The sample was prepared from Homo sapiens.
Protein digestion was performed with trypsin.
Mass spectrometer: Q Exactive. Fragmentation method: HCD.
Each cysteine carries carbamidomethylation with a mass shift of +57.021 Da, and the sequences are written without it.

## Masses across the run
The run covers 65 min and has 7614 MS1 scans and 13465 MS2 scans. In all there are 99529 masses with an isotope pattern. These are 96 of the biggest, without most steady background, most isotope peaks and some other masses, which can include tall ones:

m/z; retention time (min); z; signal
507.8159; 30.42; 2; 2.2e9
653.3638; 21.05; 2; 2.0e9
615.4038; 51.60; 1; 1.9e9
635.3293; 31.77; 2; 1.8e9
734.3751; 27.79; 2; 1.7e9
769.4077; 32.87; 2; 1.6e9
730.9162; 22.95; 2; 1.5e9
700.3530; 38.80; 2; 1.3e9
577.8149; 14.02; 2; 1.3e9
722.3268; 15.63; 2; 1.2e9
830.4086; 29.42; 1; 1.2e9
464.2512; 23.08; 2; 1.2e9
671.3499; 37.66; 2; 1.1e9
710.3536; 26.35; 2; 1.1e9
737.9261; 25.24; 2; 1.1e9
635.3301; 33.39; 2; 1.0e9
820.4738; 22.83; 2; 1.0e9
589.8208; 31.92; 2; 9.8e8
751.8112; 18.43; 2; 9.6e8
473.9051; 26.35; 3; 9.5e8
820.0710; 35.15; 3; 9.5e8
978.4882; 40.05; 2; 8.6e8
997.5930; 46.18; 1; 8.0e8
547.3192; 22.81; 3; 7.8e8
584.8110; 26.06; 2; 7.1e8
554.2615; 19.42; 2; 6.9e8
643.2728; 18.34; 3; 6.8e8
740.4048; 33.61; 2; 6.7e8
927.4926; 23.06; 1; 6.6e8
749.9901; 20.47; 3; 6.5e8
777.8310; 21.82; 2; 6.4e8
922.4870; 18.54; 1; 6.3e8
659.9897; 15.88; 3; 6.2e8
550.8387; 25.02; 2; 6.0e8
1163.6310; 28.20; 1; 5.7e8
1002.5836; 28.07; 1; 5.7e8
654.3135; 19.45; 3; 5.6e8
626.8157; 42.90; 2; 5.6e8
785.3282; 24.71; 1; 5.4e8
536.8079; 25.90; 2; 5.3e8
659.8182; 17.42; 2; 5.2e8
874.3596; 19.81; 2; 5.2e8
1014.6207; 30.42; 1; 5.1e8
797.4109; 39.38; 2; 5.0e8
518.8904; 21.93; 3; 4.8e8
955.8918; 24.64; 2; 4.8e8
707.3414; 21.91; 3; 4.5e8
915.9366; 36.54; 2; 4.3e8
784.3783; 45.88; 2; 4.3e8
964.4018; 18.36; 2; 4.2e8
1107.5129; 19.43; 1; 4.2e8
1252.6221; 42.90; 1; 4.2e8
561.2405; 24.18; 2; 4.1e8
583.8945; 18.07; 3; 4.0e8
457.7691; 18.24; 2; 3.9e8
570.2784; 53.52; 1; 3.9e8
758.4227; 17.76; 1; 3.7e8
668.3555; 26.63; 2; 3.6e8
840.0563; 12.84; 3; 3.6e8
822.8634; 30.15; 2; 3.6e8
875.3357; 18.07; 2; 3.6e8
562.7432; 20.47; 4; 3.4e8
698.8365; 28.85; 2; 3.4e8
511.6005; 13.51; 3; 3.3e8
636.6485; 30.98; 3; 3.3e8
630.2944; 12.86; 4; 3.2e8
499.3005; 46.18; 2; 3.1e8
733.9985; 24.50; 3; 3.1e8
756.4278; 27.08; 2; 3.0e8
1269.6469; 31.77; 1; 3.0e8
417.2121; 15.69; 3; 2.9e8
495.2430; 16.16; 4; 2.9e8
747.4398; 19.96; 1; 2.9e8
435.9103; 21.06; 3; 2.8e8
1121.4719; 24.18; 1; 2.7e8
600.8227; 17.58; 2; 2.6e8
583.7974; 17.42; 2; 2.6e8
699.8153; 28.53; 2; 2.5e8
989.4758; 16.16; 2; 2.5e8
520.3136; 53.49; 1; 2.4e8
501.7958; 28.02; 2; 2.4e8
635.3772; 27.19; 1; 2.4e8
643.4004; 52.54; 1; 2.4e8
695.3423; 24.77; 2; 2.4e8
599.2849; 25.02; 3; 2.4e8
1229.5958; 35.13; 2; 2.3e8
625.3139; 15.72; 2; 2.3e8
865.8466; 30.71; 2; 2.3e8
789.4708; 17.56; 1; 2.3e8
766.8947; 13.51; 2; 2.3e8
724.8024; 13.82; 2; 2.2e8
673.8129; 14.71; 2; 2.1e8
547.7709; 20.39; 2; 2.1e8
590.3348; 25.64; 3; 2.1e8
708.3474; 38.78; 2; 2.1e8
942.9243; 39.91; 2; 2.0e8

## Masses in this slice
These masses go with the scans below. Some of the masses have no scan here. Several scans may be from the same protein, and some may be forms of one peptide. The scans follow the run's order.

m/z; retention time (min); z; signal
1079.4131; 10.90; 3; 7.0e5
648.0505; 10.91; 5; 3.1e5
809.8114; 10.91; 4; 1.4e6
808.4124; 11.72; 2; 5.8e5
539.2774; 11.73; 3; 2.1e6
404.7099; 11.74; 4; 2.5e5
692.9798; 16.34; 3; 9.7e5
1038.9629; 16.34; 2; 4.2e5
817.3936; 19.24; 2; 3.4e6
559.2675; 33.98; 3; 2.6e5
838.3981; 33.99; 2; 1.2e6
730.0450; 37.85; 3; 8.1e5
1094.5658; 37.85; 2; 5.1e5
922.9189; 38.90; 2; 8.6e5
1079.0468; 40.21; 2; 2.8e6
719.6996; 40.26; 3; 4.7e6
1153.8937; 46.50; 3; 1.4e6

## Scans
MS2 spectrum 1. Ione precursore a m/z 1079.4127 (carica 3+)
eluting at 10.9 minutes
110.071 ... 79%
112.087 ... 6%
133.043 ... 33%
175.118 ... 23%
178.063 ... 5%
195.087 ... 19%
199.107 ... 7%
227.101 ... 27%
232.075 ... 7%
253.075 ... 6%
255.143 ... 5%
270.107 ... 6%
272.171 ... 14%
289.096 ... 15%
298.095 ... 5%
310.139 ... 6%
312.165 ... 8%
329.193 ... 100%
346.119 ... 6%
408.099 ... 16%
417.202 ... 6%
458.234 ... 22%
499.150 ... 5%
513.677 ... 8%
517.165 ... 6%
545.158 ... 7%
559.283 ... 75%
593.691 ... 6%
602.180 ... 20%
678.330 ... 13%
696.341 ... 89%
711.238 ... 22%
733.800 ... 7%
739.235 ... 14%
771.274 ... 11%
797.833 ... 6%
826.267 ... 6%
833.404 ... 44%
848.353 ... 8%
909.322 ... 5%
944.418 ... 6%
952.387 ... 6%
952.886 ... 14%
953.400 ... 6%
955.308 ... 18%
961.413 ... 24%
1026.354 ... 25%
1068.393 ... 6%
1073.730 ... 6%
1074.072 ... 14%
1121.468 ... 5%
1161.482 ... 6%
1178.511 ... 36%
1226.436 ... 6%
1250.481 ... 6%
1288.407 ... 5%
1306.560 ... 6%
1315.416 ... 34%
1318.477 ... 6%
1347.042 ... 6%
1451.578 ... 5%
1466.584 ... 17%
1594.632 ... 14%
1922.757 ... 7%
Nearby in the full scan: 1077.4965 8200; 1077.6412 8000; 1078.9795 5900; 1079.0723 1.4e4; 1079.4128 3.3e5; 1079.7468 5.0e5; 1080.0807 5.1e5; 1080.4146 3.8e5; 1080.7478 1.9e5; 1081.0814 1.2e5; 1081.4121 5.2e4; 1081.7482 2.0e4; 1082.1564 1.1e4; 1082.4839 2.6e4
Interpreted peaks:
175.118 → y(1)
272.171 → y(2)
329.193 → y(3)
458.234 → y(4)
559.283 → y(5)
696.341 → y(6)
833.404 → y(7)
417.202 → y(7)^2+
1178.511 → y(10)
1306.560 → y(11)
1466.584 → y(12)
733.800 → y(12)^2+
1594.632 → y(14)
797.833 → y(14)^2+
848.353 → y(15)^2+
961.413 → y(17)^2+
408.099 → b(3)
545.158 → b(4)
602.180 → b(5)
739.235 → b(6)
826.267 → b(7)
955.308 → b(8)
1026.354 → b(9)
513.677 → b(9)^2+
593.691 → b(10)^2+
1315.416 → b(11)
771.274 → b(13)^2+
255.143 → y(2)-NH3
312.165 → y(3)-NH3
678.330 → y(6)-H2O
944.418 → y(8)-NH3
1161.482 → y(10)-NH3
952.387 → y(17)-H2O^2+
952.886 → y(17)-NH3^2+
133.043 → a(1)
517.165 → a(4)
711.238 → a(6)
1073.730 → precursor-NH3^3+
195.087 → int HG
199.107 → int EP-CO
227.101 → int EP
232.075 → int AC
289.096 → int CQ
298.095 → int CH
346.119 → int CQG
110.071 → immonium H
112.087 → immonium R-NH3
1074.072 → precursor-NH3^3+ isotope
Suggested sequence: CSCHGHSEACEPETGACQGCQHHTEGPR
Assignment confidence: 99%
Source protein: Basement membrane-specific heparan sulfate proteoglycan core protein (HSPG2, P98160)

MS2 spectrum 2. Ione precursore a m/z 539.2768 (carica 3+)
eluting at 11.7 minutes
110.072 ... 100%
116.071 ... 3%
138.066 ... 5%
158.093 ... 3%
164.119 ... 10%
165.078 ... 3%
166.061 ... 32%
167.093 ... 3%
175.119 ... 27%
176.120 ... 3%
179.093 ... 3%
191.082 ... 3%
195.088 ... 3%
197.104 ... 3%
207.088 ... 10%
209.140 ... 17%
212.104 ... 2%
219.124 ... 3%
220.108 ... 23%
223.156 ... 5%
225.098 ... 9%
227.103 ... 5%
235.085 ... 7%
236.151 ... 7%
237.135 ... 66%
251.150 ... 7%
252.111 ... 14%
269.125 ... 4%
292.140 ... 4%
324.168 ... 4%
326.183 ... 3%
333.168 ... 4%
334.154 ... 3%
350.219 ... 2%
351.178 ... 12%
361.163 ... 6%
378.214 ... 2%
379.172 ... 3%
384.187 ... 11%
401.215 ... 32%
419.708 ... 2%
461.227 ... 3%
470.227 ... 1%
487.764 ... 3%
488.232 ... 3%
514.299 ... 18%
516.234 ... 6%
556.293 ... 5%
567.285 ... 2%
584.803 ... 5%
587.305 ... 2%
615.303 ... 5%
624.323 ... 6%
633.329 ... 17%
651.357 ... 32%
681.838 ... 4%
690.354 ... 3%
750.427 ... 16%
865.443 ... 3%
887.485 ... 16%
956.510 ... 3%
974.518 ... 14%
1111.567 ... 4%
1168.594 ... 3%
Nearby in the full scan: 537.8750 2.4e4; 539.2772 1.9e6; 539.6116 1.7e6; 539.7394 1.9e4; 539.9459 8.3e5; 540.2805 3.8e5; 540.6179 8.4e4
Interpreted peaks:
175.119 → y(1)
401.215 → y(3)
514.299 → y(4)
651.357 → y(5)
326.183 → y(5)^2+
750.427 → y(6)
887.485 → y(7)
974.518 → y(8)
487.764 → y(8)^2+
1111.567 → y(9)
556.293 → y(9)^2+
1168.594 → y(10)
584.803 → y(10)^2+
633.329 → y(11)^2+
690.354 → y(12)^2+
237.135 → b(2)
351.178 → b(3)
158.093 → y(1)-NH3
384.187 → y(3)-NH3
956.510 → y(8)-H2O
624.323 → y(11)-H2O^2+
681.838 → y(12)-NH3^2+
219.124 → b(2)-H2O
333.168 → b(3)-H2O
334.154 → b(3)-NH3
209.140 → a(2)
167.093 → int GH-CO
195.088 → int GH
197.104 → int HS-CO
207.088 → int HS-H2O
212.104 → int NP
223.156 → int HL-CO
225.098 → int HS
227.103 → int PE
251.150 → int HL
252.111 → int HN
269.125 → int NPG
292.140 → int PGH
324.168 → int SHV
350.219 → int VHL
379.172 → int PGHS
461.227 → int HSHV
516.234 → int PGHSH
615.303 → int PGHSHV
110.072 → immonium H
176.120 → y(1) isotope
Suggested sequence: VHNPGHSHVHLPER
Assignment confidence: 99%
Source protein: Zinc transporter ZIP10 (SLC39A10, Q9ULF5)

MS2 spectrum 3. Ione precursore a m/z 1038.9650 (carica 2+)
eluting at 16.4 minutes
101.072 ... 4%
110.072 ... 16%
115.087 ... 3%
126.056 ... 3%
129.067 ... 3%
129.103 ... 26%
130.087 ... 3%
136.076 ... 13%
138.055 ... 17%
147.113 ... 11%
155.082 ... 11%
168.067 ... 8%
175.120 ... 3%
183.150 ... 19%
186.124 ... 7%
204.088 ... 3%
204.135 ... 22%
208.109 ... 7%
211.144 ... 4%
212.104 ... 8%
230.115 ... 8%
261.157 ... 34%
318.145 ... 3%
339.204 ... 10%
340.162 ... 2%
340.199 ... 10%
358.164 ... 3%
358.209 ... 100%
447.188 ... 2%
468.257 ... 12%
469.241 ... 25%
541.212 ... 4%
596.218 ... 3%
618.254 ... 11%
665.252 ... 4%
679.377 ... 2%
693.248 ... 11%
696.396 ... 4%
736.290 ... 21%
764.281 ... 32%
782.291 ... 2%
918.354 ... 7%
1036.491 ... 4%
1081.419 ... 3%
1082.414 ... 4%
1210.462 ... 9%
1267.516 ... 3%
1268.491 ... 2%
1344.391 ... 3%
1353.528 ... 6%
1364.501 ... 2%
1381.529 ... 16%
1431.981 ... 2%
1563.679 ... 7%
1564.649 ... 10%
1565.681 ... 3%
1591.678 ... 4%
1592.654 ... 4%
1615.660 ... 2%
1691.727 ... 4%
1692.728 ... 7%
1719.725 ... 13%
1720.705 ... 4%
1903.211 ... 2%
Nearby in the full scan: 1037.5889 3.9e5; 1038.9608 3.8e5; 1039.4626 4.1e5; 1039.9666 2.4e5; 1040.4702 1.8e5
Interpreted peaks:
147.113 → y(1)
204.135 → y(2)
261.157 → y(3)
358.209 → y(4)
696.396 → y(7)
693.248 → b(5)
764.281 → b(6)
918.354 → b(8)
1081.419 → b(9)
541.212 → b(9)^2+
1210.462 → b(10)
1381.529 → b(12)
1591.678 → b(14)
1719.725 → b(15)
129.103 → y(1)-H2O
130.087 → y(1)-NH3
186.124 → y(2)-H2O
340.199 → y(4)-H2O
469.241 → y(5)-NH3
679.377 → y(7)-NH3
1364.501 → b(12)-NH3
665.252 → a(5)
736.290 → a(6)
1353.528 → a(12)
1563.679 → a(14)
1691.727 → a(15)
155.082 → int PG
183.150 → int PI-CO
211.144 → int PI
212.104 → int NP
318.145 → int PGY
339.204 → int PIQ
340.162 → int QPGG
447.188 → int PGYE
618.254 → int PGYEGN
101.072 → immonium Q
136.076 → immonium Y
1082.414 → b(9) isotope
1692.728 → a(15) isotope
Suggested sequence: RCESCAPGYEGNPIQPGGK
Assignment confidence: 99%
Source protein: Basement membrane-specific heparan sulfate proteoglycan core protein (HSPG2, P98160)

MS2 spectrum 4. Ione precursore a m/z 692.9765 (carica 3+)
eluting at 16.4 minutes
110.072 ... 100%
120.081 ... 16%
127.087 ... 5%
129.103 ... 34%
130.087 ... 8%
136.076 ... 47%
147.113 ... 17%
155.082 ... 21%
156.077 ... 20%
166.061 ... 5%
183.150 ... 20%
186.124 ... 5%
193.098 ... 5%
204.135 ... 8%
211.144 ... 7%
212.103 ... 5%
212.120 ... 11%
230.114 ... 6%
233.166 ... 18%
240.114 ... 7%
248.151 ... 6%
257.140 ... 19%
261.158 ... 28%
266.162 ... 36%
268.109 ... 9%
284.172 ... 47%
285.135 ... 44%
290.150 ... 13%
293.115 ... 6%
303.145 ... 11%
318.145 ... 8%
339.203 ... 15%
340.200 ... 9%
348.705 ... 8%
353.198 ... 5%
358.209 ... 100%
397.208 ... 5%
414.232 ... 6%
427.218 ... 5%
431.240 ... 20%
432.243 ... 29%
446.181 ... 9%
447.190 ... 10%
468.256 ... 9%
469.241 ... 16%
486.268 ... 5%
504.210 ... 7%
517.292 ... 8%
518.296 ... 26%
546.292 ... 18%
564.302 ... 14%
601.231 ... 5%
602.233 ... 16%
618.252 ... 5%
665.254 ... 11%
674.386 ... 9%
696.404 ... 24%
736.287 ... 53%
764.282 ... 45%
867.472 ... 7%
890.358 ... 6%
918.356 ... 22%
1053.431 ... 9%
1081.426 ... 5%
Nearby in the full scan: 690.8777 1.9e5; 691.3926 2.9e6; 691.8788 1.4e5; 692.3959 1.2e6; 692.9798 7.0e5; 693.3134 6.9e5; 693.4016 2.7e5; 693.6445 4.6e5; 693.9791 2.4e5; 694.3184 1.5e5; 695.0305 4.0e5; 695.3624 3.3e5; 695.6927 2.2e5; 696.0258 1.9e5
Same neutral mass as scan 3, at another charge and at about the same time. Recurring here: that scan's b(6), b(8), b(9), y(1), y(2), y(3), y(4) and y(7).
Interpreted peaks:
147.113 → y(1)
204.135 → y(2)
261.158 → y(3)
358.209 → y(4)
486.268 → y(5)
696.404 → y(7)
348.705 → y(7)^2+
867.472 → y(9)
446.181 → b(3)
764.282 → b(6)
918.356 → b(8)
1081.426 → b(9)
129.103 → y(1)-H2O
130.087 → y(1)-NH3
186.124 → y(2)-H2O
340.200 → y(4)-H2O
469.241 → y(5)-NH3
736.287 → a(6)
890.358 → a(8)
1053.431 → a(9)
212.103 → int PGG
318.145 → int PGY
339.203 → int PIQ
447.190 → int PGYE
504.210 → int PGYEG
618.252 → int PGYEGN
136.076 → immonium Y
Suggested sequence: RCESCAPGYEGNPIQPGGK
Assignment confidence: 99%
Source protein: Basement membrane-specific heparan sulfate proteoglycan core protein (HSPG2, P98160)

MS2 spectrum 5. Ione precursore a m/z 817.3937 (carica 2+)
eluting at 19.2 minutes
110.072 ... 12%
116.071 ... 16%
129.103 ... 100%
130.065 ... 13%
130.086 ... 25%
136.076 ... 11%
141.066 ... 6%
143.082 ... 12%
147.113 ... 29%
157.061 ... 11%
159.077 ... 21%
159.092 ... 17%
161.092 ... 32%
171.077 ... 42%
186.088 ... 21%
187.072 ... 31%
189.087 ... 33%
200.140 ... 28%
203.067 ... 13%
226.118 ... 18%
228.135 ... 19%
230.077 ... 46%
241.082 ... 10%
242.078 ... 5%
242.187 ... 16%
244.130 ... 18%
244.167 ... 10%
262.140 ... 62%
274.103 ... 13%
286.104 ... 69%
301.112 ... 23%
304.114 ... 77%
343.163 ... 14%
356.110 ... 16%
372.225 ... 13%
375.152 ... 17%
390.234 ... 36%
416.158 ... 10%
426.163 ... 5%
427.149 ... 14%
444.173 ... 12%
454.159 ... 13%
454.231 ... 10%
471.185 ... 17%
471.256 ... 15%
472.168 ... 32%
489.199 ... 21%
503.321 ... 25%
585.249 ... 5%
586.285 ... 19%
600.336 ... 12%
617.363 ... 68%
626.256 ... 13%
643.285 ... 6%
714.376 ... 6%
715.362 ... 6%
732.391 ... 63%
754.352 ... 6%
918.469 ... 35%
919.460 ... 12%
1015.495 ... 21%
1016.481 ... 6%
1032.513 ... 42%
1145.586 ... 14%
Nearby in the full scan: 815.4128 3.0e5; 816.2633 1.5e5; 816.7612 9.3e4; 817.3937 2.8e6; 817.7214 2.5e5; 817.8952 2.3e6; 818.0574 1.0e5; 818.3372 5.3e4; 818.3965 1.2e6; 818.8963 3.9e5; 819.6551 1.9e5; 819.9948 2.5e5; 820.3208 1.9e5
Interpreted peaks:
147.113 → y(1)
262.140 → y(2)
390.234 → y(3)
503.321 → y(4)
617.363 → y(5)
732.391 → y(6)
918.469 → y(7)
1032.513 → y(8)
189.087 → b(2)
304.114 → b(3)
375.152 → b(4)
489.199 → b(5)
129.103 → y(1)-H2O
130.086 → y(1)-NH3
244.130 → y(2)-H2O
372.225 → y(3)-H2O
600.336 → y(5)-NH3
714.376 → y(6)-H2O
715.362 → y(6)-NH3
1015.495 → y(8)-NH3
171.077 → b(2)-H2O
286.104 → b(3)-H2O
471.185 → b(5)-H2O
472.168 → b(5)-NH3
585.249 → b(6)-NH3
161.092 → a(2)
159.077 → int DA-CO
186.088 → int AN
187.072 → int DA
200.140 → int NI-CO
203.067 → int SD
228.135 → int NI
230.077 → int N(+0.98)N
242.187 → int LK
274.103 → int SDA
301.112 → int DAN
343.163 → int N(+0.98)NL
416.158 → int NWN(+0.98)
471.256 → int N(+0.98)NLK
159.092 → immonium W
Suggested sequence: TSDANINWN(+0.98)NLKDK
Assignment confidence: 98%

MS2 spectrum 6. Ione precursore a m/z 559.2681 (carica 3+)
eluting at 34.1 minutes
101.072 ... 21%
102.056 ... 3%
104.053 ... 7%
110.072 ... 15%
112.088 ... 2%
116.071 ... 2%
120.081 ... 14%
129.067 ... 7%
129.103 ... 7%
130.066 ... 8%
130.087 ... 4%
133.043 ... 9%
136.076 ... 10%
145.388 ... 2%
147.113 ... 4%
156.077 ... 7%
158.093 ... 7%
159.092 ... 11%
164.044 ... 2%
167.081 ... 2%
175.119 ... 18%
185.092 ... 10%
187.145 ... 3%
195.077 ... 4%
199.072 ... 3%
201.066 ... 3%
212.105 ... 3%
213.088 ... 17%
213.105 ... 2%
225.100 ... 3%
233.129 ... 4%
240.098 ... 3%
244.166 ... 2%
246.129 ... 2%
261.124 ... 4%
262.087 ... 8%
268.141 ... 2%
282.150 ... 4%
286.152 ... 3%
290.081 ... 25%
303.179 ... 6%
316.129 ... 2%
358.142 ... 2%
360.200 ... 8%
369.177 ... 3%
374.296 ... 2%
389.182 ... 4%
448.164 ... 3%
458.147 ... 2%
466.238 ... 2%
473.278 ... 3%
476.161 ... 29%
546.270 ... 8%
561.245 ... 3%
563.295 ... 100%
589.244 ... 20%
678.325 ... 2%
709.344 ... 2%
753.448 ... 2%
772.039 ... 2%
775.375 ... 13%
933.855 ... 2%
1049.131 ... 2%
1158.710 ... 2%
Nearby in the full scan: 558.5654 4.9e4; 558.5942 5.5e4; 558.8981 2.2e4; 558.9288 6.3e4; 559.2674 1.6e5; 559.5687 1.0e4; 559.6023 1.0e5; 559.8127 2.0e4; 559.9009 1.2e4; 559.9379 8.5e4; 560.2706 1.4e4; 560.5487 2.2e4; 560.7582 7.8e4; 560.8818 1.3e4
Interpreted peaks:
175.119 → y(1)
303.179 → y(2)
466.238 → y(3)
563.295 → y(4)
282.150 → y(4)^2+
678.325 → y(5)
775.375 → y(6)
290.081 → b(2)
476.161 → b(3)
589.244 → b(4)
158.093 → y(1)-NH3
286.152 → y(2)-NH3
546.270 → y(4)-NH3
458.147 → b(3)-H2O
133.043 → a(1)
262.087 → a(2)
448.164 → a(3)
185.092 → int PD-CO
213.088 → int PD
233.129 → int PY-CO
261.124 → int PY
316.129 → int EW
389.182 → int PYQ
101.072 → immonium Q
102.056 → immonium E
112.088 → immonium R-NH3
136.076 → immonium Y
159.092 → immonium W
Suggested sequence: CEWLIQAPDPYQR
Assignment confidence: 99%
Source protein: Neuropilin-1 (NRP1, O14786)

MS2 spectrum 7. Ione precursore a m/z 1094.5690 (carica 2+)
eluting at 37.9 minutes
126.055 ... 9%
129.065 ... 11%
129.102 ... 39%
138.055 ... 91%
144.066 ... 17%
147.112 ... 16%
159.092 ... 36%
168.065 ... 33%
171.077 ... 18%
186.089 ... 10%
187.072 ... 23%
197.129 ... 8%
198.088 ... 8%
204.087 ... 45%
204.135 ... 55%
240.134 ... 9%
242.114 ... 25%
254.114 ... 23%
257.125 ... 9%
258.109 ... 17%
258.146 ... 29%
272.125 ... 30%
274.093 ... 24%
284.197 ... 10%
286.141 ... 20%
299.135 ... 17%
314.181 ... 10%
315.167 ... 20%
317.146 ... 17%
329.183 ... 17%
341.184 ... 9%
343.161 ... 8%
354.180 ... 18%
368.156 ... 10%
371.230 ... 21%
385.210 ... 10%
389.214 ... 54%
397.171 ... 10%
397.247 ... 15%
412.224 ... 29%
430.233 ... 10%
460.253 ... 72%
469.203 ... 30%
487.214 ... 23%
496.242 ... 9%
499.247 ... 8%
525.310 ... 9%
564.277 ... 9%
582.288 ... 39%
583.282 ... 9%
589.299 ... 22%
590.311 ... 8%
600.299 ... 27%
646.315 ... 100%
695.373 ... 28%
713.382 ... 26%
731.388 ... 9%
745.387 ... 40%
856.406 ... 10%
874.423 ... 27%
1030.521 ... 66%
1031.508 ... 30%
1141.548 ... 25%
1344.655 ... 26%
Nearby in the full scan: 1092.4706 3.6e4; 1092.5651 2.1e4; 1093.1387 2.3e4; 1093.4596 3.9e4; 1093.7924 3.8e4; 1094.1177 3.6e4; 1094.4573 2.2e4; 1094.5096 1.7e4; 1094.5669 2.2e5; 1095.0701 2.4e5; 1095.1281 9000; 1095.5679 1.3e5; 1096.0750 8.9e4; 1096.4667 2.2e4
Interpreted peaks:
147.112 → y(1)
204.135 → y(2)
389.214 → y(4)
460.253 → y(5)
589.299 → y(6)
646.315 → y(7)
745.387 → y(8)
874.423 → y(9)
1030.521 → y(11)
1344.655 → y(13)
731.388 → b(8)
129.102 → y(1)-H2O
314.181 → y(3)-H2O
315.167 → y(3)-NH3
856.406 → y(9)-H2O
1141.548 → y(12)-NH3
171.077 → b(2)-H2O
272.125 → b(3)-H2O
343.161 → b(4)-H2O
487.214 → b(6)-H2O
600.299 → b(7)-H2O
713.382 → b(8)-H2O
129.065 → int AG
186.089 → int QG
187.072 → int GE
240.134 → int SGL-H2O
257.125 → int AGQ
258.109 → int GEA
258.146 → int SGL
284.197 → int GLL
286.141 → int GVE
317.146 → int TASG
329.183 → int ASGL
371.230 → int SGLL
385.210 → int GVEV
159.092 → immonium W
Suggested sequence: TSTASGLLLWQGVEVGEAGQGK
Assignment confidence: 99%
Source protein: Basement membrane-specific heparan sulfate proteoglycan core protein (HSPG2, P98160)

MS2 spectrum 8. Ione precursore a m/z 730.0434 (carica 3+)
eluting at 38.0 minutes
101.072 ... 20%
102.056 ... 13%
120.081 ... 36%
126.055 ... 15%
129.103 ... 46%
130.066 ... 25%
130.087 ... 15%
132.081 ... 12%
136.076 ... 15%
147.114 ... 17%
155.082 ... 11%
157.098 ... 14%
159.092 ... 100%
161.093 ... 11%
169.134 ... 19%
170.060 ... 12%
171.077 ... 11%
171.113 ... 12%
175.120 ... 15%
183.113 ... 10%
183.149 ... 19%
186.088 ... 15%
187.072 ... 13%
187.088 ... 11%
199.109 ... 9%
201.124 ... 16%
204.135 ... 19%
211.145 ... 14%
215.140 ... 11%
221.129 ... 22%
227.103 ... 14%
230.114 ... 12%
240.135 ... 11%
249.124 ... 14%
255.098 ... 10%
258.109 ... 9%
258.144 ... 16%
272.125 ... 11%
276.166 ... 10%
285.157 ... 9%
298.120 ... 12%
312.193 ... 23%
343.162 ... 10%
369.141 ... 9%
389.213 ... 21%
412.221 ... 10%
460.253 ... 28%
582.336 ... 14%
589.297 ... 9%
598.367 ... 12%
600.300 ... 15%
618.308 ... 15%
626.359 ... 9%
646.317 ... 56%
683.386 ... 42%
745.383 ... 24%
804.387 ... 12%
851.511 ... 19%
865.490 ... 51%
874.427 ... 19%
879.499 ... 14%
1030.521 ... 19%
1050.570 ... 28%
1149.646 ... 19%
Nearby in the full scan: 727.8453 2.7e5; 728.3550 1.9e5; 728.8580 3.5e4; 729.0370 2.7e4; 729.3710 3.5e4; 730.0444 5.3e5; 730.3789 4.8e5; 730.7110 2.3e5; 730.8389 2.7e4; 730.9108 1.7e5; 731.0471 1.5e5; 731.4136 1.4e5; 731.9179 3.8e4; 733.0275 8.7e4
The same neutral mass as scan 7, at another charge and at about the same time. The peaks in common include scan 7's y(2), y(4), y(5), y(6), y(7), y(8), y(9) and y(11).
Interpreted peaks:
147.114 → y(1)
204.135 → y(2)
389.213 → y(4)
460.253 → y(5)
589.297 → y(6)
646.317 → y(7)
745.383 → y(8)
874.427 → y(9)
1030.521 → y(11)
618.308 → b(7)
129.103 → y(1)-H2O
130.087 → y(1)-NH3
171.077 → b(2)-H2O
272.125 → b(3)-H2O
343.162 → b(4)-H2O
600.300 → b(7)-H2O
161.093 → a(2)
240.135 → int SGL-H2O
258.109 → int GEA
258.144 → int SGL
285.157 → int QGV
101.072 → immonium Q
102.056 → immonium E
159.092 → immonium W
Suggested sequence: TSTASGLLLWQGVEVGEAGQGK
Assignment confidence: 90%
Source protein: Basement membrane-specific heparan sulfate proteoglycan core protein (HSPG2, P98160)

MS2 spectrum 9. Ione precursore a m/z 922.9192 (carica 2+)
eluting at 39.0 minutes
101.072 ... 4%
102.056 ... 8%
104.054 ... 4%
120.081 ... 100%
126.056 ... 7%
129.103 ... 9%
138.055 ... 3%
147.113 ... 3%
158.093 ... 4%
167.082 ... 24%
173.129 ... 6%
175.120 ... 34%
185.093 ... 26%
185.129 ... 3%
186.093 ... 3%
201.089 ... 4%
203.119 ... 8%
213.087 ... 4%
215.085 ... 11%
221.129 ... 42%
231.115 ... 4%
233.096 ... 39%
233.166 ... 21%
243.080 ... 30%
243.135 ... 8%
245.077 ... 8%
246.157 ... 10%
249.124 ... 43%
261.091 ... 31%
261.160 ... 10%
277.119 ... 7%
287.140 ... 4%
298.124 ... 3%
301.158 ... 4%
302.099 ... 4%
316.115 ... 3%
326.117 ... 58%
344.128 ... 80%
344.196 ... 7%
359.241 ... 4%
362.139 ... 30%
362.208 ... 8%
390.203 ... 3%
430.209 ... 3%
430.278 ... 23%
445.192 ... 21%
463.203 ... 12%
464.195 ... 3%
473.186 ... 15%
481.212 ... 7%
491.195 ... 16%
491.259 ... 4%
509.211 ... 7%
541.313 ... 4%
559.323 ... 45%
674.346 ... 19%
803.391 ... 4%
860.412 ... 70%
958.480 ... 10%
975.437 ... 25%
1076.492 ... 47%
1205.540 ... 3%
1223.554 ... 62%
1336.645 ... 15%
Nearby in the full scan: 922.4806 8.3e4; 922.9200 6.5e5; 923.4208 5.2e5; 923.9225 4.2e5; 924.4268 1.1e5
Interpreted peaks:
175.120 → y(1)
246.157 → y(2)
359.241 → y(3)
430.278 → y(4)
559.323 → y(5)
674.346 → y(6)
803.391 → y(7)
860.412 → y(8)
975.437 → y(9)
1076.492 → y(10)
1223.554 → y(11)
1336.645 → y(12)
261.091 → b(2)
362.139 → b(3)
509.211 → b(4)
158.093 → y(1)-NH3
541.313 → y(5)-H2O
1205.540 → y(11)-H2O
243.080 → b(2)-H2O
344.128 → b(3)-H2O
491.195 → b(4)-H2O
102.056 → a(1)
233.096 → a(2)
481.212 → a(4)
185.129 → int AL
201.089 → int EA
221.129 → int TF-CO
231.115 → int TF-H2O
233.166 → int FI-CO
245.077 → int ED
249.124 → int TF
261.160 → int FI
302.099 → int DGE
316.115 → int DEA
344.196 → int TFI-H2O
362.208 → int TFI
104.054 → immonium M
120.081 → immonium F
Suggested sequence: EMTFIFTDGEDEALAR
Assignment confidence: 99%
Source protein: Beta-1,3-N-acetylglucosaminyltransferase lunatic fringe (LFNG, Q8NES3)

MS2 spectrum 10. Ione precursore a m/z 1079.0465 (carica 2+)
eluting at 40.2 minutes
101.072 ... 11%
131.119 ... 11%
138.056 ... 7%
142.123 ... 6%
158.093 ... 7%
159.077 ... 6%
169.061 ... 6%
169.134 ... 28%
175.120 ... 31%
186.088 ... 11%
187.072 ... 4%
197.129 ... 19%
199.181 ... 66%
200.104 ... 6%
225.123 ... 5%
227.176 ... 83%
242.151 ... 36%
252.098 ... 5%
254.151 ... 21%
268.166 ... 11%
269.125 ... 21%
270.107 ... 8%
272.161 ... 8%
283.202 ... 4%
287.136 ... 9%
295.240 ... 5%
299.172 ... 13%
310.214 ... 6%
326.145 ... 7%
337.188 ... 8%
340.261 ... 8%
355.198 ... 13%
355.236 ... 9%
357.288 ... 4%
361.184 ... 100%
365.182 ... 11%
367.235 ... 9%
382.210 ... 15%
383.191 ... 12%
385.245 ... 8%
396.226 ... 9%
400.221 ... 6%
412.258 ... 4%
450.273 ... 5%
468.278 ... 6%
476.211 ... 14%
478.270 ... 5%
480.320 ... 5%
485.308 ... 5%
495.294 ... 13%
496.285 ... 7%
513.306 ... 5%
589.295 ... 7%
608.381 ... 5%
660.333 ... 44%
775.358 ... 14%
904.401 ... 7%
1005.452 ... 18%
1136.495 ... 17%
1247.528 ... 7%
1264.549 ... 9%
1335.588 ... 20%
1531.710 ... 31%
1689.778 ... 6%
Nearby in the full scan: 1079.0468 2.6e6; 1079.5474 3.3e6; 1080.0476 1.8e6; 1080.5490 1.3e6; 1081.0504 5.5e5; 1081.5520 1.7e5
Interpreted peaks:
175.120 → y(1)
361.184 → y(3)
476.211 → y(4)
589.295 → y(5)
660.333 → y(6)
775.358 → y(7)
904.401 → y(8)
1005.452 → y(9)
1136.495 → y(10)
1264.549 → y(11)
1335.588 → y(12)
1531.710 → y(14)
1689.778 → y(16)
227.176 → b(2)
340.261 → b(3)
158.093 → y(1)-NH3
287.136 → y(2)-NH3
1247.528 → y(11)-NH3
608.381 → b(6)-H2O
199.181 → a(2)
159.077 → int GT
169.134 → int PV-CO
186.088 → int QG
187.072 → int DA
197.129 → int PV
200.104 → int AQ
242.151 → int LQ
268.166 → int PVA
299.172 → int LQG
355.198 → int GTPV
355.236 → int LLQ
396.226 → int PVAQ
400.221 → int LQGT
412.258 → int LLQG
101.072 → immonium Q
Suggested sequence: ILLQGTPVAQMTEDAIDGER
Assignment confidence: 99%

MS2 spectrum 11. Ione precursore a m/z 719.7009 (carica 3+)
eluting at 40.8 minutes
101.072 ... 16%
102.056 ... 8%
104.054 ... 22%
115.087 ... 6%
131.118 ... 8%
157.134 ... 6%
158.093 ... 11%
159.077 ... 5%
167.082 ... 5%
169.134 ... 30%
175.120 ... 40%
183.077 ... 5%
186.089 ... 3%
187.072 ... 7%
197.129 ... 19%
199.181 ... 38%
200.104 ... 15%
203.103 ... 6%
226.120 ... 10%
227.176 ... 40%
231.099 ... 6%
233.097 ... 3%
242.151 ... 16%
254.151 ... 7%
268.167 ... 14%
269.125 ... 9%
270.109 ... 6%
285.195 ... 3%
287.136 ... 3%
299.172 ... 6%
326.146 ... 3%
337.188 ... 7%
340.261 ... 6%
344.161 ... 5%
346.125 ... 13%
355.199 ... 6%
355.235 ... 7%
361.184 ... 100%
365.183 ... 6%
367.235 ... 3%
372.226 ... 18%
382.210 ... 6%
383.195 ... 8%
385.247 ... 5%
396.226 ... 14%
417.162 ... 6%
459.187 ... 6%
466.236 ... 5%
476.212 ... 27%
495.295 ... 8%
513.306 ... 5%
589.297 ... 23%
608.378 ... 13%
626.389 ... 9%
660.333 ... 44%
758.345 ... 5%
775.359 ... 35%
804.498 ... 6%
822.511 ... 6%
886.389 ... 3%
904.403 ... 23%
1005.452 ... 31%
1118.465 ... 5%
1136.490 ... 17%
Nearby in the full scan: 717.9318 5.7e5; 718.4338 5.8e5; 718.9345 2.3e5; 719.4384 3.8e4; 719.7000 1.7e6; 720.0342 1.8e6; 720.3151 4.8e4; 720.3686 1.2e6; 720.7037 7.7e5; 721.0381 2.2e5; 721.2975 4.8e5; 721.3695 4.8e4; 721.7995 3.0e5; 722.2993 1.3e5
The same neutral mass as scan 10, in a different charge state. The peaks in common include scan 10's y(3), y(4), y(5), y(6), y(7), y(8), y(9) and y(10).
Interpreted peaks:
175.120 → y(1)
361.184 → y(3)
476.212 → y(4)
589.297 → y(5)
660.333 → y(6)
775.359 → y(7)
904.403 → y(8)
1005.452 → y(9)
1136.490 → y(10)
227.176 → b(2)
340.261 → b(3)
626.389 → b(6)
822.511 → b(8)
158.093 → y(1)-NH3
287.136 → y(2)-NH3
344.161 → y(3)-NH3
459.187 → y(4)-NH3
886.389 → y(8)-H2O
608.378 → b(6)-H2O
804.498 → b(8)-H2O
199.181 → a(2)
159.077 → int GT
169.134 → int PV-CO
186.089 → int QG
187.072 → int DA
197.129 → int PV
200.104 → int AQ
203.103 → int TE-CO
231.099 → int TE
233.097 → int MT
242.151 → int LQ
268.167 → int PVA
299.172 → int LQG
346.125 → int TED
355.199 → int GTPV
355.235 → int LLQ
396.226 → int PVAQ
417.162 → int TEDA
101.072 → immonium Q
102.056 → immonium E
104.054 → immonium M
Suggested sequence: ILLQGTPVAQMTEDAIDGER
Assignment confidence: 99%

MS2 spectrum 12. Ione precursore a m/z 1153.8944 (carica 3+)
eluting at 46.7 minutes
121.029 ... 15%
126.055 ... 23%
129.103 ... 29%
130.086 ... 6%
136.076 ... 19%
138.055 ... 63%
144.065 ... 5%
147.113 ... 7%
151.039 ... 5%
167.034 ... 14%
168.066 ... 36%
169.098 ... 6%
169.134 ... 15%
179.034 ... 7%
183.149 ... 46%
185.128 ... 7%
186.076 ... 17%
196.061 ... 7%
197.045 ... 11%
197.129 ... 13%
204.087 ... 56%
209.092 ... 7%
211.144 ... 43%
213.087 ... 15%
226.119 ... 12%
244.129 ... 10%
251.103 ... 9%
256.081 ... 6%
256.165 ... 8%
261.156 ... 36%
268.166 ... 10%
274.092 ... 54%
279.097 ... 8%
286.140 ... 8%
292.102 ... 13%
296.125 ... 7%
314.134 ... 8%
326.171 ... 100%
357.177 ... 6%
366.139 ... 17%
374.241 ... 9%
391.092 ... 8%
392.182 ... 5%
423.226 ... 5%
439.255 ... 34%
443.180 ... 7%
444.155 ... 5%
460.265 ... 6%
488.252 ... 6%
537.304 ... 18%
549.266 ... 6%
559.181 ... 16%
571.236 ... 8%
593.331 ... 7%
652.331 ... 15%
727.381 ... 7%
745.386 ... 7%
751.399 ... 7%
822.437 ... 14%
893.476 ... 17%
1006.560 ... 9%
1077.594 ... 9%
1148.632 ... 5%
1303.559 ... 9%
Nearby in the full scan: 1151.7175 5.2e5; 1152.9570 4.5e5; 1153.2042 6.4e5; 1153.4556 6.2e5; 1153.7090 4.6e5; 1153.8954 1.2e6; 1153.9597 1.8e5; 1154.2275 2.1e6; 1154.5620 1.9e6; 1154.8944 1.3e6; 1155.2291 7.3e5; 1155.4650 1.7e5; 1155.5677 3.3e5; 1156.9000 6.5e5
Interpreted peaks: none
Suggested sequence: no confident match

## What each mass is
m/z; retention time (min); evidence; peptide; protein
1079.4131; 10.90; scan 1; CSCHGHSEACEPETGACQGCQHHTEGPR; HSPG2
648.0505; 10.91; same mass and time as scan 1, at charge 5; CSCHGHSEACEPETGACQGCQHHTEGPR; HSPG2
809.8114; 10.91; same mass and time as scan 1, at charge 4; CSCHGHSEACEPETGACQGCQHHTEGPR; HSPG2
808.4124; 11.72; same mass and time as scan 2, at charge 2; VHNPGHSHVHLPER; SLC39A10
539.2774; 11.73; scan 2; VHNPGHSHVHLPER; SLC39A10
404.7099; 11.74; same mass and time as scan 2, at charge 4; VHNPGHSHVHLPER; SLC39A10
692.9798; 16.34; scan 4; RCESCAPGYEGNPIQPGGK; HSPG2
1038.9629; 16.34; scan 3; RCESCAPGYEGNPIQPGGK; HSPG2
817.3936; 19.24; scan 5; TSDANINWN(+0.98)NLKDK; -
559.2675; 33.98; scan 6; CEWLIQAPDPYQR; NRP1
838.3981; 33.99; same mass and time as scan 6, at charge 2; CEWLIQAPDPYQR; NRP1
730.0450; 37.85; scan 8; TSTASGLLLWQGVEVGEAGQGK; HSPG2
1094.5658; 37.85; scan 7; TSTASGLLLWQGVEVGEAGQGK; HSPG2
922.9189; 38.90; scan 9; EMTFIFTDGEDEALAR; LFNG
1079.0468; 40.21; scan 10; ILLQGTPVAQMTEDAIDGER; -
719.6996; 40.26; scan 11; ILLQGTPVAQMTEDAIDGER; -
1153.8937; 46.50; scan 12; unlabelled; -

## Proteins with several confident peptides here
- Scans 1, 3, 4, 7 and 8: 3 peptides of Basement membrane-specific heparan sulfate proteoglycan core protein (HSPG2, P98160). These scans cover residues 850-868, 1159-1186 and 4236-4257 of its 4391 residues.